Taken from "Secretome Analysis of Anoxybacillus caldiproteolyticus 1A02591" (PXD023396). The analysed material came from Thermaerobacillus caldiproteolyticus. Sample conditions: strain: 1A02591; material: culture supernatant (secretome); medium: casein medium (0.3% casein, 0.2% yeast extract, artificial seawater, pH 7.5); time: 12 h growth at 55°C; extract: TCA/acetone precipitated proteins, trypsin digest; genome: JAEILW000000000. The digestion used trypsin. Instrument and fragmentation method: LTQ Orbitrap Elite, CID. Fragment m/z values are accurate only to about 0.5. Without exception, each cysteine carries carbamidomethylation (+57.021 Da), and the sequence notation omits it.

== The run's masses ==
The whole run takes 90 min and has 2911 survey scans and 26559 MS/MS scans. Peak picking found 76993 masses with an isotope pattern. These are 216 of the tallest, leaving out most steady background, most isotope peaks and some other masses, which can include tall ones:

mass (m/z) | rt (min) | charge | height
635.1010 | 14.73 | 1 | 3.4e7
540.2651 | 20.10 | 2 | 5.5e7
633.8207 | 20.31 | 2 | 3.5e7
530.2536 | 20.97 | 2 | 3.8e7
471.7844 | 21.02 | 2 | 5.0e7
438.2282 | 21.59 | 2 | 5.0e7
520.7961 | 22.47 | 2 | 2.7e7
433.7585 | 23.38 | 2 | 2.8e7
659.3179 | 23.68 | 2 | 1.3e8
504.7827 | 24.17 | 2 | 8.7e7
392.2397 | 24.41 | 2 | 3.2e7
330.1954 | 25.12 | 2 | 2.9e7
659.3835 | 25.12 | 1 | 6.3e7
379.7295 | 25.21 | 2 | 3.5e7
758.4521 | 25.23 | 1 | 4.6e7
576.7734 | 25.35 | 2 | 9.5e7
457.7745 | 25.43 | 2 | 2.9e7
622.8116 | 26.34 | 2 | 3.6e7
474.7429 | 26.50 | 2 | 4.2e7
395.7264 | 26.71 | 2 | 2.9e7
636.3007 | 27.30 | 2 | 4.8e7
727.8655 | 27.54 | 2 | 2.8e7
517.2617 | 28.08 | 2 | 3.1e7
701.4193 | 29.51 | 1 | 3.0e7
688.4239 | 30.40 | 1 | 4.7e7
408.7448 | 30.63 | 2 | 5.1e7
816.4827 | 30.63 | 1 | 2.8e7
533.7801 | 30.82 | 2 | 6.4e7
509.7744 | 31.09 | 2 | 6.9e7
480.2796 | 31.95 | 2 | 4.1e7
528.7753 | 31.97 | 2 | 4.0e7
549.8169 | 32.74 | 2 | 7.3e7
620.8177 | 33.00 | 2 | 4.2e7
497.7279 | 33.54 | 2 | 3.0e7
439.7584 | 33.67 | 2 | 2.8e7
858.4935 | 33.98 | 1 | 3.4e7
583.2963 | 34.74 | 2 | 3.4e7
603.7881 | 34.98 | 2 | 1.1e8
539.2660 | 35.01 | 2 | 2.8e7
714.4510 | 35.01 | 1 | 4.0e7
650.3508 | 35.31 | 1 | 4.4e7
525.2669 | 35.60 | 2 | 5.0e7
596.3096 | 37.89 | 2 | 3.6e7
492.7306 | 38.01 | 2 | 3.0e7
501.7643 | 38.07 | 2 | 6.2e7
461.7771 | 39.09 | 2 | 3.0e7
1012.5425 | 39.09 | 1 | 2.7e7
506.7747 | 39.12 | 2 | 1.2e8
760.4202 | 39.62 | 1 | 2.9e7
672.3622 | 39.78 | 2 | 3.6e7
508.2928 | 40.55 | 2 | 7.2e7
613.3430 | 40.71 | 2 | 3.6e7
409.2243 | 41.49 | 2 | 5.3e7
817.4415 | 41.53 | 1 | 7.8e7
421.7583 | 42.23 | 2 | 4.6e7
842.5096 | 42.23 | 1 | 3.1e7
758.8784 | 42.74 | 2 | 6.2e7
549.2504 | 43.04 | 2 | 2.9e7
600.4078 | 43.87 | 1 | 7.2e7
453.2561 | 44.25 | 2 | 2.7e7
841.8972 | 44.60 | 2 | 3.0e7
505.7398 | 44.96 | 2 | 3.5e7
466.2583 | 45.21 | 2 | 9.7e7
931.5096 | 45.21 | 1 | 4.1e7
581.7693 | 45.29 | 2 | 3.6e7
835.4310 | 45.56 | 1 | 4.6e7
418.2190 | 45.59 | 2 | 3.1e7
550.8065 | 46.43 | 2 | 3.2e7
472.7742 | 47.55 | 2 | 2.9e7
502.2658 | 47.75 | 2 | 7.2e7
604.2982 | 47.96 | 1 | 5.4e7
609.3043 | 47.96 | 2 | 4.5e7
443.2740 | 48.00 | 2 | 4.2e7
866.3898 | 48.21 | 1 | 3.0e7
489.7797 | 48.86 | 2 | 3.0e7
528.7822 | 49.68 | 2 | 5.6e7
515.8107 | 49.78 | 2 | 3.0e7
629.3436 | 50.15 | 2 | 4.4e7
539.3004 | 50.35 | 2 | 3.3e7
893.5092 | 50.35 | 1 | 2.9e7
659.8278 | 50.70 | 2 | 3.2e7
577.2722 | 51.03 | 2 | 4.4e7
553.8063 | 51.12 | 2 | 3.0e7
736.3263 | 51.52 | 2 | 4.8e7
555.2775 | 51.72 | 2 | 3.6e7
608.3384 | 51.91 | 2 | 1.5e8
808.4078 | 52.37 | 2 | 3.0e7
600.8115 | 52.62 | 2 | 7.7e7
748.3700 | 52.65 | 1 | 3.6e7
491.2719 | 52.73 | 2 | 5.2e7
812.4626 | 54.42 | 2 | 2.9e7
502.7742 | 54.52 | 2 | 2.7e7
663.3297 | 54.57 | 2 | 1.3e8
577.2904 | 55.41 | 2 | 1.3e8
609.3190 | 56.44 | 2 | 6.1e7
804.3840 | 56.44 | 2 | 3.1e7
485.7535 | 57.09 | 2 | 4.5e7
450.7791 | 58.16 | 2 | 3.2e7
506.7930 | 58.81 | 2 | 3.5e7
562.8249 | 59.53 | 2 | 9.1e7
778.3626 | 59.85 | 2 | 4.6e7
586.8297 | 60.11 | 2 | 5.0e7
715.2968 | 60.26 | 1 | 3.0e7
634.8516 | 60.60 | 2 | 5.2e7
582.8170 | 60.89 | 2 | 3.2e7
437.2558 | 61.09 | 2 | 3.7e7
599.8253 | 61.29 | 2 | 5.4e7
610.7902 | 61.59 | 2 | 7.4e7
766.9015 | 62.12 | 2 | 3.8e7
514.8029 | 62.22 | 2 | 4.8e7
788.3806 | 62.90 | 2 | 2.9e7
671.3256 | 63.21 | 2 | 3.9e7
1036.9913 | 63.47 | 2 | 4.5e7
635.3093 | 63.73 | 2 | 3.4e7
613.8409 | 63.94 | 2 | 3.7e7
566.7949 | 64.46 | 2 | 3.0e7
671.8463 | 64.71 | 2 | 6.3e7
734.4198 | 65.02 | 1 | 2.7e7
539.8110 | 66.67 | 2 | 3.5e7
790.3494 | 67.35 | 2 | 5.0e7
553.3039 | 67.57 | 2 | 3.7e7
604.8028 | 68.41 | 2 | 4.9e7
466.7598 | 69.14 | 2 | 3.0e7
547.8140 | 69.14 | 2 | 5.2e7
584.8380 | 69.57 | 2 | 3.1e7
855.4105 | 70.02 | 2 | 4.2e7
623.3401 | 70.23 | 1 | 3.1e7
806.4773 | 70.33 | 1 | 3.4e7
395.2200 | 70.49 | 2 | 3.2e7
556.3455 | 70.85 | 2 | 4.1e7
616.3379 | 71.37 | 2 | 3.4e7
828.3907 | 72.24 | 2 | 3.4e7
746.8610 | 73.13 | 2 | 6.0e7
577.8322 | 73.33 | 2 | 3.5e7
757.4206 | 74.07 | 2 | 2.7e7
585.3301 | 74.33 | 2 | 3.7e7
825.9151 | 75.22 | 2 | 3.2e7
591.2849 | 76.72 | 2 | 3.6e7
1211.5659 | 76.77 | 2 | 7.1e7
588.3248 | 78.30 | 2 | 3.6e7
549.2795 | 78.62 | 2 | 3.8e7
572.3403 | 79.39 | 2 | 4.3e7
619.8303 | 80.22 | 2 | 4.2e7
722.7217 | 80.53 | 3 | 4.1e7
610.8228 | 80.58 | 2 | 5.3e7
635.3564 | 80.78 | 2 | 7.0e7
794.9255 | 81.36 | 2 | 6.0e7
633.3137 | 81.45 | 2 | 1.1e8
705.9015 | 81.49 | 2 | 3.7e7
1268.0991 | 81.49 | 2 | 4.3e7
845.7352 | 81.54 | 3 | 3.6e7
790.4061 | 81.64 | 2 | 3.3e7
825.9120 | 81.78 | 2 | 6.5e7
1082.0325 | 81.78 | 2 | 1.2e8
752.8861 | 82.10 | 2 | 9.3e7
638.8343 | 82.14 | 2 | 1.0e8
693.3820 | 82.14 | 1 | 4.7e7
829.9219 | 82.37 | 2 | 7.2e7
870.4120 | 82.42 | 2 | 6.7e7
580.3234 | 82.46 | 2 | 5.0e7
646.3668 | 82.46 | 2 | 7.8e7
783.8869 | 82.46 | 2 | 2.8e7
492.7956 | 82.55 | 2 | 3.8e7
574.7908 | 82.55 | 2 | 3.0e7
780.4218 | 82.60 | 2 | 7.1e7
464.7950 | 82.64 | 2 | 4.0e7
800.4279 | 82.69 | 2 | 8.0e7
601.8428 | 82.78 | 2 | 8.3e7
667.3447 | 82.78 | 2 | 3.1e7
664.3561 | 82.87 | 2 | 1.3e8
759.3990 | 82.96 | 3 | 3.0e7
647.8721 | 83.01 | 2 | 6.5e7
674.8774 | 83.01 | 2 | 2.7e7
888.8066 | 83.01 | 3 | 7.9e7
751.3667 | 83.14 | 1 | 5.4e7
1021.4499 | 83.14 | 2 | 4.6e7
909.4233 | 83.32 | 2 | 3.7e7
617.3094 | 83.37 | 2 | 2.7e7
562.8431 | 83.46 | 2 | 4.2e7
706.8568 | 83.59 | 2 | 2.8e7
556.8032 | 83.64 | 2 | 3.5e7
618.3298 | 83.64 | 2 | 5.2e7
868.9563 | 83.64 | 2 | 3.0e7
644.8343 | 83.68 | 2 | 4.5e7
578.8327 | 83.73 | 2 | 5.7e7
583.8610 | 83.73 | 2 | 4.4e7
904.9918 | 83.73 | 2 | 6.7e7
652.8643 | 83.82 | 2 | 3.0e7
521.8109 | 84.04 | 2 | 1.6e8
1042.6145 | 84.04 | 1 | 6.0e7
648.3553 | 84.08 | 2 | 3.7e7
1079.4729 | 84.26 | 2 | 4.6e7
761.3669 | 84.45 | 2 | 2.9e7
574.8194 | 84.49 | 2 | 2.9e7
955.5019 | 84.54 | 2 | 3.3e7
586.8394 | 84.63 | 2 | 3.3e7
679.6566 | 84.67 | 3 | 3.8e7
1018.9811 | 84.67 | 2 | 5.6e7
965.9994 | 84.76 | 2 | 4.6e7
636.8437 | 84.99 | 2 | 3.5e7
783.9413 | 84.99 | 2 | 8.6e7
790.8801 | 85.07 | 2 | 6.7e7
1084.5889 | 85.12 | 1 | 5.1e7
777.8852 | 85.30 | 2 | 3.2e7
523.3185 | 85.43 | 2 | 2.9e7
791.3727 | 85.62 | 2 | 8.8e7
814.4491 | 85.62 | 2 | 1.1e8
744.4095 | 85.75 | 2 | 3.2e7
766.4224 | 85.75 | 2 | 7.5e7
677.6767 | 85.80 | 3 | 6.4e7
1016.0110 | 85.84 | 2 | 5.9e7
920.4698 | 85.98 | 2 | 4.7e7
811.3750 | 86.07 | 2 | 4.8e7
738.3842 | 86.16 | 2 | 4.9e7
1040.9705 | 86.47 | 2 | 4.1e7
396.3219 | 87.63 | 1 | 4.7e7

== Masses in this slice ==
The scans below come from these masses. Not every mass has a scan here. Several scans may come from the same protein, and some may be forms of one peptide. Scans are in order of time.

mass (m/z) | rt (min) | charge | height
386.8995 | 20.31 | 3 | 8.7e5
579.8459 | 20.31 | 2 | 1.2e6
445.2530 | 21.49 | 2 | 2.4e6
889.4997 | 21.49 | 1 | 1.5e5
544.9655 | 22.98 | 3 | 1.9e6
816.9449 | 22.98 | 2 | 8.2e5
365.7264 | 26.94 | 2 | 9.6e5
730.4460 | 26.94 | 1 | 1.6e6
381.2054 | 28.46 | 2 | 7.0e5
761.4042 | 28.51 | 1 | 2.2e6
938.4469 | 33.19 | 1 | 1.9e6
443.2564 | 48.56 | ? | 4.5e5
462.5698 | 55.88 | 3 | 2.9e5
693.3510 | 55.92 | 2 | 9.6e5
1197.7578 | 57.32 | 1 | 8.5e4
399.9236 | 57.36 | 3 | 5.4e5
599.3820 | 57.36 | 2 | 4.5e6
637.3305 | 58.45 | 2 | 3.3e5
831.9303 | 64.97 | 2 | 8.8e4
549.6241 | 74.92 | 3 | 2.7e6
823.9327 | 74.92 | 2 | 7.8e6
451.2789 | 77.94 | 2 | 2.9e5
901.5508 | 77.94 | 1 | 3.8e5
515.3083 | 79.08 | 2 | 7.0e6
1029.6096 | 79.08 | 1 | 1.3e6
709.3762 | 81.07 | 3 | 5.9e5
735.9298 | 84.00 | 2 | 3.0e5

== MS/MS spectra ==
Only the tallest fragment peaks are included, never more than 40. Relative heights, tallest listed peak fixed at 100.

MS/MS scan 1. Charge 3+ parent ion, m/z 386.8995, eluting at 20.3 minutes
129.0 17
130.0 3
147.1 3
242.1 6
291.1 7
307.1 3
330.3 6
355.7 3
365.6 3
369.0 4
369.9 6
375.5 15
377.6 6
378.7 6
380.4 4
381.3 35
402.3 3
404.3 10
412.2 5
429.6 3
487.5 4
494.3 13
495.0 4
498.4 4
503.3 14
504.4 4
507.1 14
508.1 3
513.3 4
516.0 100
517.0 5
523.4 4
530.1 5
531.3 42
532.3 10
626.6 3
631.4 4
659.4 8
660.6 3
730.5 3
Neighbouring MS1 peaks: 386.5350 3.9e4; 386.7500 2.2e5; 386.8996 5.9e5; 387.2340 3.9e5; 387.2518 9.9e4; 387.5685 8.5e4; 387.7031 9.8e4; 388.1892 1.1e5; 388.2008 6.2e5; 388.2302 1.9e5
Match: KGDKVQVISGK 99%
Peak assignments: {"129.0": "y(1)-H2O", "147.1": "y(1)", "291.1": "y(3)", "381.3": "p-H2O^3", "404.3": "y(4)", "487.5": "y(9)^2", "503.3": "y(5)", "504.4": "y(5)+i", "507.1": "b(10)^2 or y(10)-H2O^2", "516.0": "y(10)^2", "631.4": "y(6)", "730.5": "y(7)"}

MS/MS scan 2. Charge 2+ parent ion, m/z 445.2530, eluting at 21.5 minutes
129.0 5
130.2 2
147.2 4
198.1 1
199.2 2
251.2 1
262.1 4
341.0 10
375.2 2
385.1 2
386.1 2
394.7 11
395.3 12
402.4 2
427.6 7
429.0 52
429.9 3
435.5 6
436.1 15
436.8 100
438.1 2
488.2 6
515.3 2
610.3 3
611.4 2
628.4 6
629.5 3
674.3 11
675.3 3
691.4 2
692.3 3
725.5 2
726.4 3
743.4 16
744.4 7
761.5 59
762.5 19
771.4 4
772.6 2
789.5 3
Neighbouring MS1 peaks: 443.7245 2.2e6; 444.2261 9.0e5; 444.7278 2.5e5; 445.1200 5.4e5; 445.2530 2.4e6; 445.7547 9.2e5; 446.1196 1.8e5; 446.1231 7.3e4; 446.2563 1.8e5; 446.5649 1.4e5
Match: KSGEILDK 99%
Peak assignments: {"147.2": "y(1)", "198.1": "b(2)-H2O", "262.1": "y(2)", "375.2": "y(3)", "436.1": "p-H2O^2", "488.2": "y(4)", "515.3": "b(5)", "610.3": "b(6)-H2O", "628.4": "b(6)", "629.5": "b(6)+i", "674.3": "y(6)", "675.3": "y(6)+i", "726.4": "b(7)-NH3", "743.4": "b(7)", "761.5": "y(7)", "762.5": "y(7)+i"}

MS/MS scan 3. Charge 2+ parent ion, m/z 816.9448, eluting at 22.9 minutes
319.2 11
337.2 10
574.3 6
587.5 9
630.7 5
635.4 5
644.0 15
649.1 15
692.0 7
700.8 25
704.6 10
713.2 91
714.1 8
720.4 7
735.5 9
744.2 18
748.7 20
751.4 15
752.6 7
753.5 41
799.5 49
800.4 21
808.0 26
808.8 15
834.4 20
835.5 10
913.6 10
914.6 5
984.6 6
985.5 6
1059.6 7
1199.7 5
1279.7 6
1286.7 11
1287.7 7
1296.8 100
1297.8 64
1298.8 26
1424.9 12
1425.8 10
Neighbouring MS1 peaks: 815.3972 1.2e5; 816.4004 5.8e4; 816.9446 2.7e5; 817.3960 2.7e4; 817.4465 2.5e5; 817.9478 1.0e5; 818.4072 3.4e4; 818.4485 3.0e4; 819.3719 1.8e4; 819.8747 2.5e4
Match: HAKPSQANPQGGIISK 99%
Peak assignments: {"319.2": "b(3)-H2O", "337.2": "b(3)", "574.3": "y(6)", "587.5": "b(12)^2", "644.0": "b(13)^2", "649.1": "y(13)^2", "713.2": "y(14)^2", "720.4": "b(7)", "748.7": "y(15)^2", "799.5": "y(8)", "800.4": "y(8)+i", "808.0": "p-H2O^2", "834.4": "b(8)", "835.5": "b(8)+i", "913.6": "y(9)", "984.6": "y(10)", "1059.6": "b(10)", "1199.7": "y(12)", "1279.7": "y(13)-NH3", "1286.7": "b(13)", "1287.7": "b(13)+i", "1296.8": "y(13)", "1297.8": "y(13)+i", "1424.9": "y(14)", "1425.8": "y(14)+i"}

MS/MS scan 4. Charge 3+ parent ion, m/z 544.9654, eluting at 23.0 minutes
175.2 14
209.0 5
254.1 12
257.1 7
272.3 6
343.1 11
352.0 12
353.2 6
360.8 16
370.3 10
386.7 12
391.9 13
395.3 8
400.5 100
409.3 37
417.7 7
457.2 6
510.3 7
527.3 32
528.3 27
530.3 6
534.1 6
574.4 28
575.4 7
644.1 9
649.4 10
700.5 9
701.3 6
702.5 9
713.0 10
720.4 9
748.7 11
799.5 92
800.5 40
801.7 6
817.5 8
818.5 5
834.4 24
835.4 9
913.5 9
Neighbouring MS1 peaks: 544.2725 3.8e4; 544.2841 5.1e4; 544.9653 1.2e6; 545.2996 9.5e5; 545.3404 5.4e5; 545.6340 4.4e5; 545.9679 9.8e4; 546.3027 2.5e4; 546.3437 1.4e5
Same neutral mass as scan 3, at another charge and at about the same time. Recurring here: that scan's b(7), b(8), b(13)^2, y(6), y(8), y(9), y(14)^2 and y(15)^2.
Match: HAKPSQANPQGGIISK 99%
Peak assignments: {"209.0": "b(2)", "352.0": "y(7)^2 or b(7)-H2O^2", "360.8": "b(7)^2", "400.5": "y(8)^2", "417.7": "b(8)^2", "530.3": "b(10)^2", "574.4": "y(6)", "575.4": "y(6)+i", "644.1": "b(13)^2", "649.4": "b(6)", "700.5": "b(14)^2", "702.5": "y(7)", "713.0": "y(14)^2", "720.4": "b(7)", "748.7": "y(15)^2", "799.5": "y(8)", "800.5": "y(8)+i", "817.5": "b(8)-NH3", "818.5": "b(8)-NH3+i", "834.4": "b(8)", "835.4": "b(8)+i", "913.5": "y(9)"}

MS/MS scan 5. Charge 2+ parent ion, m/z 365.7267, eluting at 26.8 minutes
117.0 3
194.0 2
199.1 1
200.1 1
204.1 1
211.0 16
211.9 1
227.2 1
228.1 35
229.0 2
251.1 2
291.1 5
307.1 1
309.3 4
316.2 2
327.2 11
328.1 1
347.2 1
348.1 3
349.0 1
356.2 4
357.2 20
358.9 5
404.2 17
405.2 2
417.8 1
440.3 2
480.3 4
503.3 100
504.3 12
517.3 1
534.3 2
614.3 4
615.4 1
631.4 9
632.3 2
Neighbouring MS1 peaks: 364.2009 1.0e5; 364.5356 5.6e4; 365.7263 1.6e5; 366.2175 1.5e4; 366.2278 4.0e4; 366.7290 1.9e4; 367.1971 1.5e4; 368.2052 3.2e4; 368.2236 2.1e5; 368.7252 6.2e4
Relative to scan 1, this peptide measures about 428.24 Da lighter. Shared peaks include scan 1's y(3), y(4), y(5) and y(6).
Match: VQVISGK 99%
Peak assignments: {"211.0": "b(2)-NH3", "228.1": "b(2)", "291.1": "y(3)", "309.3": "b(3)-H2O", "316.2": "y(6)^2", "327.2": "b(3)", "404.2": "y(4)", "405.2": "y(4)+i", "440.3": "b(4)", "503.3": "y(5)", "504.3": "y(5)+i", "614.3": "y(6)-NH3", "615.4": "y(6)-NH3+i", "631.4": "y(6)", "632.3": "y(6)+i"}

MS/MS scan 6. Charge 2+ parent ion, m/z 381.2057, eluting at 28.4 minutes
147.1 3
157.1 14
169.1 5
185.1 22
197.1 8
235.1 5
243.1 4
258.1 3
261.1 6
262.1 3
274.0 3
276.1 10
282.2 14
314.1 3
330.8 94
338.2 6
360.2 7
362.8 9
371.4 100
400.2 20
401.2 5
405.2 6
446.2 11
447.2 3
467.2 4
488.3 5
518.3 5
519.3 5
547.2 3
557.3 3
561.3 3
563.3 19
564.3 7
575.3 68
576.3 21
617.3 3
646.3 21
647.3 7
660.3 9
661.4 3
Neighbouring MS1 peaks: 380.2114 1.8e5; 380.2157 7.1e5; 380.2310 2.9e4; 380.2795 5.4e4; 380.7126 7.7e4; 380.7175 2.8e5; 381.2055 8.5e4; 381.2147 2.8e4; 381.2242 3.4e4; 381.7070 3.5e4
Match: SGEILDK 90%
Peak assignments: {"147.1": "y(1)", "274.0": "b(3)", "488.3": "y(4)", "617.3": "y(5)"}

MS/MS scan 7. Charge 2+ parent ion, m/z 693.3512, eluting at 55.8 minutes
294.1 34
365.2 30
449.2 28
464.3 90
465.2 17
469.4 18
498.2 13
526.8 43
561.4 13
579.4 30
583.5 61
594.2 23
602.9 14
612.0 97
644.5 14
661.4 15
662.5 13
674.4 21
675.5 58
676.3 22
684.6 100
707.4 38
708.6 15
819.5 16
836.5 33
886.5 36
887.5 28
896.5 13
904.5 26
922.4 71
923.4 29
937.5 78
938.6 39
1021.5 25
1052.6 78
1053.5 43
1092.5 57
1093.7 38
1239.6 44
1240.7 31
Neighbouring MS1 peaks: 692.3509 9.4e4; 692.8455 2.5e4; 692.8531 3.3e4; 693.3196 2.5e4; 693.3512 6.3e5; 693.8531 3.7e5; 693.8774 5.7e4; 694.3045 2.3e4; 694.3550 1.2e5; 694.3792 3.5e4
Match: YGIDTEKDVAFK 99%
Peak assignments: {"294.1": "y(2)", "365.2": "y(3)", "449.2": "b(4)", "464.3": "y(4)", "465.2": "y(4)+i", "469.4": "y(8)^2", "526.8": "y(9)^2", "561.4": "y(5)-H2O", "579.4": "y(5)", "583.5": "y(10)^2", "602.9": "y(11)-H2O^2", "612.0": "y(11)^2", "661.4": "b(6)-H2O", "684.6": "p-H2O^2", "707.4": "y(6)", "708.6": "y(6)+i", "819.5": "y(7)-NH3", "836.5": "y(7)", "904.5": "b(8)-H2O", "922.4": "b(8)", "923.4": "b(8)+i", "937.5": "y(8)", "938.6": "y(8)+i", "1021.5": "b(9)", "1052.6": "y(9)", "1053.5": "y(9)+i", "1092.5": "b(10)", "1093.7": "b(10)+i", "1239.6": "b(11)", "1240.7": "b(11)+i"}

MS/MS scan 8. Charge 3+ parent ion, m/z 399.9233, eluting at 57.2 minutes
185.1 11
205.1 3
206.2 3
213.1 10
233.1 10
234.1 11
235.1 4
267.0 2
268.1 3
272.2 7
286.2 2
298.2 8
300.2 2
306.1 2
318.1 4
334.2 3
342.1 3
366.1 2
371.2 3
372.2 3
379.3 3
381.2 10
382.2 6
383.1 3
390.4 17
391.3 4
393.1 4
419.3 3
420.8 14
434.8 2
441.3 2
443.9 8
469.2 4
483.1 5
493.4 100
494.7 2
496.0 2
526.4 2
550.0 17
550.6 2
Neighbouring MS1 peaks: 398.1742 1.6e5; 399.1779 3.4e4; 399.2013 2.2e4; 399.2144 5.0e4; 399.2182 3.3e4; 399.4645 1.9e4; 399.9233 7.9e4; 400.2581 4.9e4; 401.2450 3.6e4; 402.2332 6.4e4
Match: VLVEGVNIVKK 95%
Peak assignments: {"185.1": "a(2)", "213.1": "b(2)", "379.3": "y(7)^2", "441.3": "b(4)", "443.9": "y(8)^2", "493.4": "y(9)^2", "550.0": "y(10)^2"}

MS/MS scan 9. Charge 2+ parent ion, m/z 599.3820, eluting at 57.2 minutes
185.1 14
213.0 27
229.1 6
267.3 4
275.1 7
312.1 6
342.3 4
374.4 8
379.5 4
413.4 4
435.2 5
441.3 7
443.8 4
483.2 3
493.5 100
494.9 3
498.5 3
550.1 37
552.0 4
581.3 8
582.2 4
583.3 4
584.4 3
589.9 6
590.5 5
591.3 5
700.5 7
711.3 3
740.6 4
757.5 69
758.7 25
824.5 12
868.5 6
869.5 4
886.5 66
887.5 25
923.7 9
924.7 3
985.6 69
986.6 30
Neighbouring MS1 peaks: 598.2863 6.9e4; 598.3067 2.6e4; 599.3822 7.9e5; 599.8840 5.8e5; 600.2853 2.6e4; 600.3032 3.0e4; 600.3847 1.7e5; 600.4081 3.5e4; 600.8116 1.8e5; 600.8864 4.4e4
Same neutral mass as scan 8, in a different charge state and at about the same time. Recurring here: that scan's b(2), b(4), y(8)^2, y(9)^2 and y(10)^2.
Match: VLVEGVNIVKK 99%
Peak assignments: {"185.1": "a(2)", "213.0": "b(2)", "275.1": "y(2)", "312.1": "b(3)", "374.4": "y(3)", "413.4": "a(4)", "441.3": "b(4)", "443.8": "y(8)^2", "493.5": "y(9)^2", "550.1": "y(10)^2", "590.5": "p-H2O^2", "700.5": "y(6)", "711.3": "b(7)", "757.5": "y(7)", "758.7": "y(7)+i", "824.5": "b(8)", "868.5": "y(8)-H2O", "886.5": "y(8)", "887.5": "y(8)+i", "923.7": "b(9)", "924.7": "b(9)+i", "985.6": "y(9)", "986.6": "y(9)+i"}

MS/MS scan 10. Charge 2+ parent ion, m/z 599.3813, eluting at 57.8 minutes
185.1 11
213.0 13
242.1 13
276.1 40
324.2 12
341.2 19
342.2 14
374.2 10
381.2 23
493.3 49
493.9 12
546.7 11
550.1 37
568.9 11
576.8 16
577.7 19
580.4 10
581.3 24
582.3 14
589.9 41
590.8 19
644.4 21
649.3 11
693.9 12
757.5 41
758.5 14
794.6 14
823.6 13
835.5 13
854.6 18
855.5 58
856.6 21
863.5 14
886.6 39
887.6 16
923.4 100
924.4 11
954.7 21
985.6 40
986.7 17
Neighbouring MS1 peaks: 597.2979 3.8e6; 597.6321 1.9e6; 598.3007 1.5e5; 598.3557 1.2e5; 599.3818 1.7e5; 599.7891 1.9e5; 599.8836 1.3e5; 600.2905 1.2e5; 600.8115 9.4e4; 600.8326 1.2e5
The same neutral mass as scan 8, at another charge. The peaks in common include scan 8's b(2), y(9)^2 and y(10)^2.
Match: VLVEGVNIVKK 99%
Peak assignments: {"185.1": "a(2)", "213.0": "b(2)", "374.2": "y(3)", "493.3": "y(9)^2", "550.1": "y(10)^2", "757.5": "y(7)", "758.5": "y(7)+i", "886.6": "y(8)", "887.6": "y(8)+i", "923.4": "b(9)", "924.4": "b(9)+i", "985.6": "y(9)", "986.7": "y(9)+i"}

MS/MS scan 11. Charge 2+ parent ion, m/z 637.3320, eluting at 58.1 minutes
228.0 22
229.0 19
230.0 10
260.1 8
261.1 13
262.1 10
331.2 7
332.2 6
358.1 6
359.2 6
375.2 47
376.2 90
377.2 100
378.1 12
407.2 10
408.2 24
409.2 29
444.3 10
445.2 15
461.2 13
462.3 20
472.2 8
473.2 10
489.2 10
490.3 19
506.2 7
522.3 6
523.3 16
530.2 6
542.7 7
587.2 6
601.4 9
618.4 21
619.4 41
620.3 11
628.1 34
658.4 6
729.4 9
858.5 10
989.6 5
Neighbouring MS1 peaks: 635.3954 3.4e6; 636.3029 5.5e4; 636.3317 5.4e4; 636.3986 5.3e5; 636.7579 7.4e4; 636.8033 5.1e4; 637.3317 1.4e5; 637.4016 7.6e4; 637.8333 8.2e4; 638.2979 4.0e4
Match: LGNMEAANLVNK 90%
Peak assignments: {"261.1": "y(2)", "473.2": "y(4)", "587.2": "y(5)", "628.1": "p-H2O^2", "658.4": "y(6)", "729.4": "y(7)", "858.5": "y(8)", "989.6": "y(9)"}

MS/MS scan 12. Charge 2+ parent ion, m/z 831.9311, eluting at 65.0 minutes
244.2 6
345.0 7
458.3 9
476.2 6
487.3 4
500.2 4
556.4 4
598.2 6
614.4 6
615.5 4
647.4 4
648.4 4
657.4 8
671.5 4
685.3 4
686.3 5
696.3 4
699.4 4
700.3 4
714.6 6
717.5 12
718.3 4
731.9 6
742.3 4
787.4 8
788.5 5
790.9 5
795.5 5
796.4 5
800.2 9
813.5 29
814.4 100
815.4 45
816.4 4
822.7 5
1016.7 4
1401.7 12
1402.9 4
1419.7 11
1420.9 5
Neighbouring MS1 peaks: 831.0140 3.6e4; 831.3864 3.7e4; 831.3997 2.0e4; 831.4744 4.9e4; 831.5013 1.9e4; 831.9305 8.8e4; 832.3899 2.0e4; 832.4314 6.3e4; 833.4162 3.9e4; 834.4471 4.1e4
Match: EAPIHVSNVM[+15.9949]PLDPK 90%
Peak assignments: {"244.2": "y(2)", "647.4": "b(6)", "699.4": "y(6)-NH3", "731.9": "y(13)^2", "1016.7": "y(9)", "1401.7": "b(13)-H2O", "1419.7": "b(13)"}

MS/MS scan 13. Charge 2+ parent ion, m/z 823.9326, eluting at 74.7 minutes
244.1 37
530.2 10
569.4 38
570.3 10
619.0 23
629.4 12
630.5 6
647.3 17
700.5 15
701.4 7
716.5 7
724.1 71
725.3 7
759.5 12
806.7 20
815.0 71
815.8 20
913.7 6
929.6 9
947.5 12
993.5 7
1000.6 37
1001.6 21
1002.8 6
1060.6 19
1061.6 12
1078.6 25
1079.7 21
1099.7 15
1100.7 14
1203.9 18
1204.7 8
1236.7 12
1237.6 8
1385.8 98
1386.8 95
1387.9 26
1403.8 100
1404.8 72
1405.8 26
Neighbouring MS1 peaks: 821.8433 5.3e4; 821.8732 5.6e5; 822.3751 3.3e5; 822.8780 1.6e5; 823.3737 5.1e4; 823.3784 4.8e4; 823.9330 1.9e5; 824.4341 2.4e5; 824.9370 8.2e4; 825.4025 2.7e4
Against scan 12, this peptide measures about 16.00 Da lighter. Recurring here: scan 12's b(6) and y(2). Shifted by that mass, divided by the ion's charge: that scan's b(13) to 1403.8, y(9) to 1000.6, y(13)^2 to 724.1.
Match: EAPIHVSNVMPLDPK 99%
Peak assignments: {"244.1": "y(2)", "530.2": "b(5)-H2O", "569.4": "y(5)", "570.3": "y(5)+i", "619.0": "y(11)^2", "629.4": "b(6)-H2O", "630.5": "b(6)-H2O+i", "647.3": "b(6)", "700.5": "y(6)", "701.4": "y(6)+i", "716.5": "b(7)-H2O", "724.1": "y(13)^2", "759.5": "y(14)^2", "815.0": "p-H2O^2", "913.7": "y(8)", "929.6": "b(9)-H2O", "947.5": "b(9)", "1000.6": "y(9)", "1001.6": "y(9)+i", "1060.6": "b(10)-H2O", "1078.6": "b(10)", "1079.7": "b(10)+i", "1099.7": "y(10)", "1236.7": "y(11)", "1237.6": "y(11)+i", "1385.8": "b(13)-H2O", "1386.8": "b(13)-H2O+i", "1403.8": "b(13)", "1404.8": "b(13)+i"}

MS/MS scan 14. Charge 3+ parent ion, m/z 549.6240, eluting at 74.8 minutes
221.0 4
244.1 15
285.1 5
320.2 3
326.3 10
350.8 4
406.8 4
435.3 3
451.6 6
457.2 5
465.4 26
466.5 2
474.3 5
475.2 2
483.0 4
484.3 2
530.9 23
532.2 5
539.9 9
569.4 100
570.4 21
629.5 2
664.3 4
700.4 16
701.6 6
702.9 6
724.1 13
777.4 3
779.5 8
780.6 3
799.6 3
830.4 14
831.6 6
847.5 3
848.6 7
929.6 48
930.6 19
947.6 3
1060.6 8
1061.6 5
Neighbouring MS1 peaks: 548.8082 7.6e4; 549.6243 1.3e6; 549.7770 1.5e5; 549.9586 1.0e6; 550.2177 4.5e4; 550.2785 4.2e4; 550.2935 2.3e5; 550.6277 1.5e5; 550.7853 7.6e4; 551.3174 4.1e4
Same neutral mass as scan 13, in a different charge state and at about the same time. Recurring here: scan 13's b(9), y(2), y(5), y(6) and y(13)^2.
Match: EAPIHVSNVMPLDPK 90%
Peak assignments: {"244.1": "y(2)", "350.8": "y(6)^2", "457.2": "y(8)^2", "465.4": "b(9)-H2O^2", "474.3": "b(9)^2", "530.9": "b(10)-H2O^2", "539.9": "b(10)^2", "569.4": "y(5)", "570.4": "y(5)+i", "629.5": "b(6)-H2O", "700.4": "y(6)", "701.6": "y(6)+i", "724.1": "y(13)^2", "799.6": "y(7)", "830.4": "b(8)-H2O", "831.6": "b(8)-H2O+i", "848.6": "b(8)", "929.6": "b(9)-H2O", "930.6": "b(9)-H2O+i", "947.6": "b(9)", "1060.6": "b(10)-H2O"}

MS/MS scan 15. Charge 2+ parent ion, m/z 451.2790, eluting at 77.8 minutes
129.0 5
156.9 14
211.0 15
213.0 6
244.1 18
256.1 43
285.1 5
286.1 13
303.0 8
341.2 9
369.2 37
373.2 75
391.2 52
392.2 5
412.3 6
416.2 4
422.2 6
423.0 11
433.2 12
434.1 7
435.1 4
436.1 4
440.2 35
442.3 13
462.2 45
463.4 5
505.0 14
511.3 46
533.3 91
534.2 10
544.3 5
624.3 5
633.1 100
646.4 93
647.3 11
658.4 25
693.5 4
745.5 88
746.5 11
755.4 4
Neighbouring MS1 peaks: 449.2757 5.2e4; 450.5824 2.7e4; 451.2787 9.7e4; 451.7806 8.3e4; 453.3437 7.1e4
Match: GVVLAAFPK 99%
Peak assignments: {"156.9": "b(2)", "244.1": "y(2)", "256.1": "b(3)", "341.2": "a(4)", "369.2": "b(4)", "373.2": "y(3)-H2O or y(7)^2", "391.2": "y(3)", "392.2": "y(3)+i", "412.3": "a(5)", "422.2": "b(5)-H2O", "423.0": "y(8)^2", "440.2": "b(5)", "442.3": "p-H2O^2", "462.2": "y(4)", "463.4": "y(4)+i", "511.3": "b(6)", "533.3": "y(5)", "534.2": "y(5)+i", "646.4": "y(6)", "647.3": "y(6)+i", "658.4": "b(7)", "745.5": "y(7)", "746.5": "y(7)+i", "755.4": "b(8)"}

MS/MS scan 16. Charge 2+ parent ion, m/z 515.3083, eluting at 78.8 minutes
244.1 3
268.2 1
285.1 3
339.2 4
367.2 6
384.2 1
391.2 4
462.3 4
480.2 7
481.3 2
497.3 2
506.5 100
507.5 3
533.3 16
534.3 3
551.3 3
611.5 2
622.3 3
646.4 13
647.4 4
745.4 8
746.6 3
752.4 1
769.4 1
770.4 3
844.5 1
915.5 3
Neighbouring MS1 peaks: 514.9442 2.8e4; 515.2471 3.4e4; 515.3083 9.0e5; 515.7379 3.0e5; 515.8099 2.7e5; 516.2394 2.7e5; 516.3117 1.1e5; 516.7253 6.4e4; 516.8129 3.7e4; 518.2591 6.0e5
Against scan 15, the neutral mass is about 128.06 Da heavier. Shared peaks include scan 15's y(2), y(3), y(4), y(5), y(6) and y(7). Moved by the same mass: scan 15's b(2) to 285.1 (b(3) here), b(3) to 384.2 (b(4) here), b(4) to 497.3 (b(5) here).
Match: QGVVLAAFPK 99%
Peak assignments: {"244.1": "y(2)", "268.2": "b(3)-NH3", "285.1": "b(3)", "367.2": "b(4)-NH3", "384.2": "b(4)", "391.2": "y(3)", "462.3": "y(4)", "480.2": "b(5)-NH3", "481.3": "b(5)-NH3+i", "497.3": "b(5)", "506.5": "p-H2O^2", "533.3": "y(5)", "534.3": "y(5)+i", "551.3": "b(6)-NH3", "622.3": "b(7)-NH3", "646.4": "y(6)", "647.4": "y(6)+i", "745.4": "y(7)", "746.6": "y(7)+i", "769.4": "b(8)-NH3"}

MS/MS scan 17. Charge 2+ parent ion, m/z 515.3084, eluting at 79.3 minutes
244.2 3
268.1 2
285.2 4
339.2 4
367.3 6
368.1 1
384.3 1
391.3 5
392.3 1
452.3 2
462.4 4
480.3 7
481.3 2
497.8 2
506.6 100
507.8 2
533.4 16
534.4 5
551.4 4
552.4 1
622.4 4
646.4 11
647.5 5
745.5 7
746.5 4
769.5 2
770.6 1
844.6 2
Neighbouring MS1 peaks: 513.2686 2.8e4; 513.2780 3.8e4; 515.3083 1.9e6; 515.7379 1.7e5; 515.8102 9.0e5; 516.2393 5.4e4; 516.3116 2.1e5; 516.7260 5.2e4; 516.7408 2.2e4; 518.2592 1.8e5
The same precursor as scan 16. Shared peaks include scan 16's b(3), b(4), y(2), y(3), y(4), y(5), y(6) and y(7).
Match: QGVVLAAFPK 99%
Peak assignments: {"244.2": "y(2)", "285.2": "b(3)", "367.3": "b(4)-NH3", "368.1": "b(4)-NH3+i", "384.3": "b(4)", "391.3": "y(3)", "392.3": "y(3)+i", "462.4": "y(4)", "480.3": "b(5)-NH3", "481.3": "b(5)-NH3+i", "506.6": "p-H2O^2", "533.4": "y(5)", "534.4": "y(5)+i", "551.4": "b(6)-NH3", "552.4": "b(6)-NH3+i", "622.4": "b(7)-NH3", "646.4": "y(6)", "647.5": "y(6)+i", "745.5": "y(7)", "746.5": "y(7)+i", "769.5": "b(8)-NH3"}

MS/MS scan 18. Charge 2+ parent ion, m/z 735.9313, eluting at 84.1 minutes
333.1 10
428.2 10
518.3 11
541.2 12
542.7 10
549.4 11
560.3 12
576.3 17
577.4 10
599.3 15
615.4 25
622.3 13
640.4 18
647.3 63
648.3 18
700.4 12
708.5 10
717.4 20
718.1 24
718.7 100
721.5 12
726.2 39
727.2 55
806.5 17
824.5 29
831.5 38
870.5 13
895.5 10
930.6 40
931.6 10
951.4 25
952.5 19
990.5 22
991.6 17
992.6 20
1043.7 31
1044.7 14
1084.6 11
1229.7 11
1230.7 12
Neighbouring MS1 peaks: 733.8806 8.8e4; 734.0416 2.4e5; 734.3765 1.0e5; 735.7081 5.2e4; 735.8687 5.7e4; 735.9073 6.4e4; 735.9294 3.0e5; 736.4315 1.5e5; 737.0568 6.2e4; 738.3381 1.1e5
Match: LGSAVIVLASVQGEK 99%
Peak assignments: {"333.1": "y(3)", "428.2": "b(5)", "560.3": "y(5)", "622.3": "b(7)-H2O", "640.4": "b(7)", "647.3": "y(6)", "648.3": "y(6)+i", "700.4": "y(7)-H2O", "727.2": "p-H2O^2", "806.5": "b(9)-H2O", "824.5": "b(9)", "831.5": "y(8)", "930.6": "y(9)", "931.6": "y(9)+i", "992.6": "b(11)-H2O", "1043.7": "y(10)", "1044.7": "y(10)+i"}

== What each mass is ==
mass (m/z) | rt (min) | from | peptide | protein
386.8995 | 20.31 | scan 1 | KGDKVQVISGK | rplX
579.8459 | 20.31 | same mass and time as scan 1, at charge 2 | KGDKVQVISGK | rplX
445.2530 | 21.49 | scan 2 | KSGEILDK | rplX
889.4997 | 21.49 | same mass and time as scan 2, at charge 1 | KSGEILDK | rplX
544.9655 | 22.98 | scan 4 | HAKPSQANPQGGIISK | rplX
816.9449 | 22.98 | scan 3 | HAKPSQANPQGGIISK | rplX
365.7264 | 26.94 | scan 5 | VQVISGK | rplX
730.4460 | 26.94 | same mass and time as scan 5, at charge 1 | VQVISGK | rplX
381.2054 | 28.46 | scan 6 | SGEILDK | rplX
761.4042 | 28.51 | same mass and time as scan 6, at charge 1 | SGEILDK | rplX
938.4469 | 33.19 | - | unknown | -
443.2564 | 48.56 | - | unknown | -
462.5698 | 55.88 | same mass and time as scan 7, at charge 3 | YGIDTEKDVAFK | alaS
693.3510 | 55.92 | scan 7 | YGIDTEKDVAFK | alaS
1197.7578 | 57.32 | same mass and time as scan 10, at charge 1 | VLVEGVNIVKK | rplX
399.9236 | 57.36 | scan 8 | VLVEGVNIVKK | rplX
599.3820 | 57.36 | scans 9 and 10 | VLVEGVNIVKK | rplX
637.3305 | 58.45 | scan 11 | LGNMEAANLVNK | alaS
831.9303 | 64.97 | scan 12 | EAPIHVSNVM[+15.9949]PLDPK | rplX
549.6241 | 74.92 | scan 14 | EAPIHVSNVMPLDPK | rplX
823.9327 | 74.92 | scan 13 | EAPIHVSNVMPLDPK | rplX
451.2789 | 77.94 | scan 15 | GVVLAAFPK | rplX
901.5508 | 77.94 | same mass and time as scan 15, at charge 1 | GVVLAAFPK | rplX
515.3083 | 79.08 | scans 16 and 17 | QGVVLAAFPK | rplX
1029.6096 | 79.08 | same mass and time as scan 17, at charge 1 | QGVVLAAFPK | rplX
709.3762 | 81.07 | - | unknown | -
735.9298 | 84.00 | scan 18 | LGSAVIVLASVQGEK | alaS

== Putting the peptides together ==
- Scans 1, 2, 3, 4, 5, 6, 8, 9, 10, 12, 13, 14, 15, 16 and 17: 9 peptides of Large ribosomal subunit protein uL24 (rplX, A0A7V9Z9W8, Thermaerobacillus caldiproteolyticus). These scans cover residues 5-15, 20-29, 33-74 and 96-103 of its 103 residues.
- Scans 7, 11 and 18: 3 peptides of Alanine--tRNA ligase (alaS, A0A7W0BYM3, Thermaerobacillus caldiproteolyticus). These scans cover residues 265-276, 755-766 and 799-813 of its 878 residues.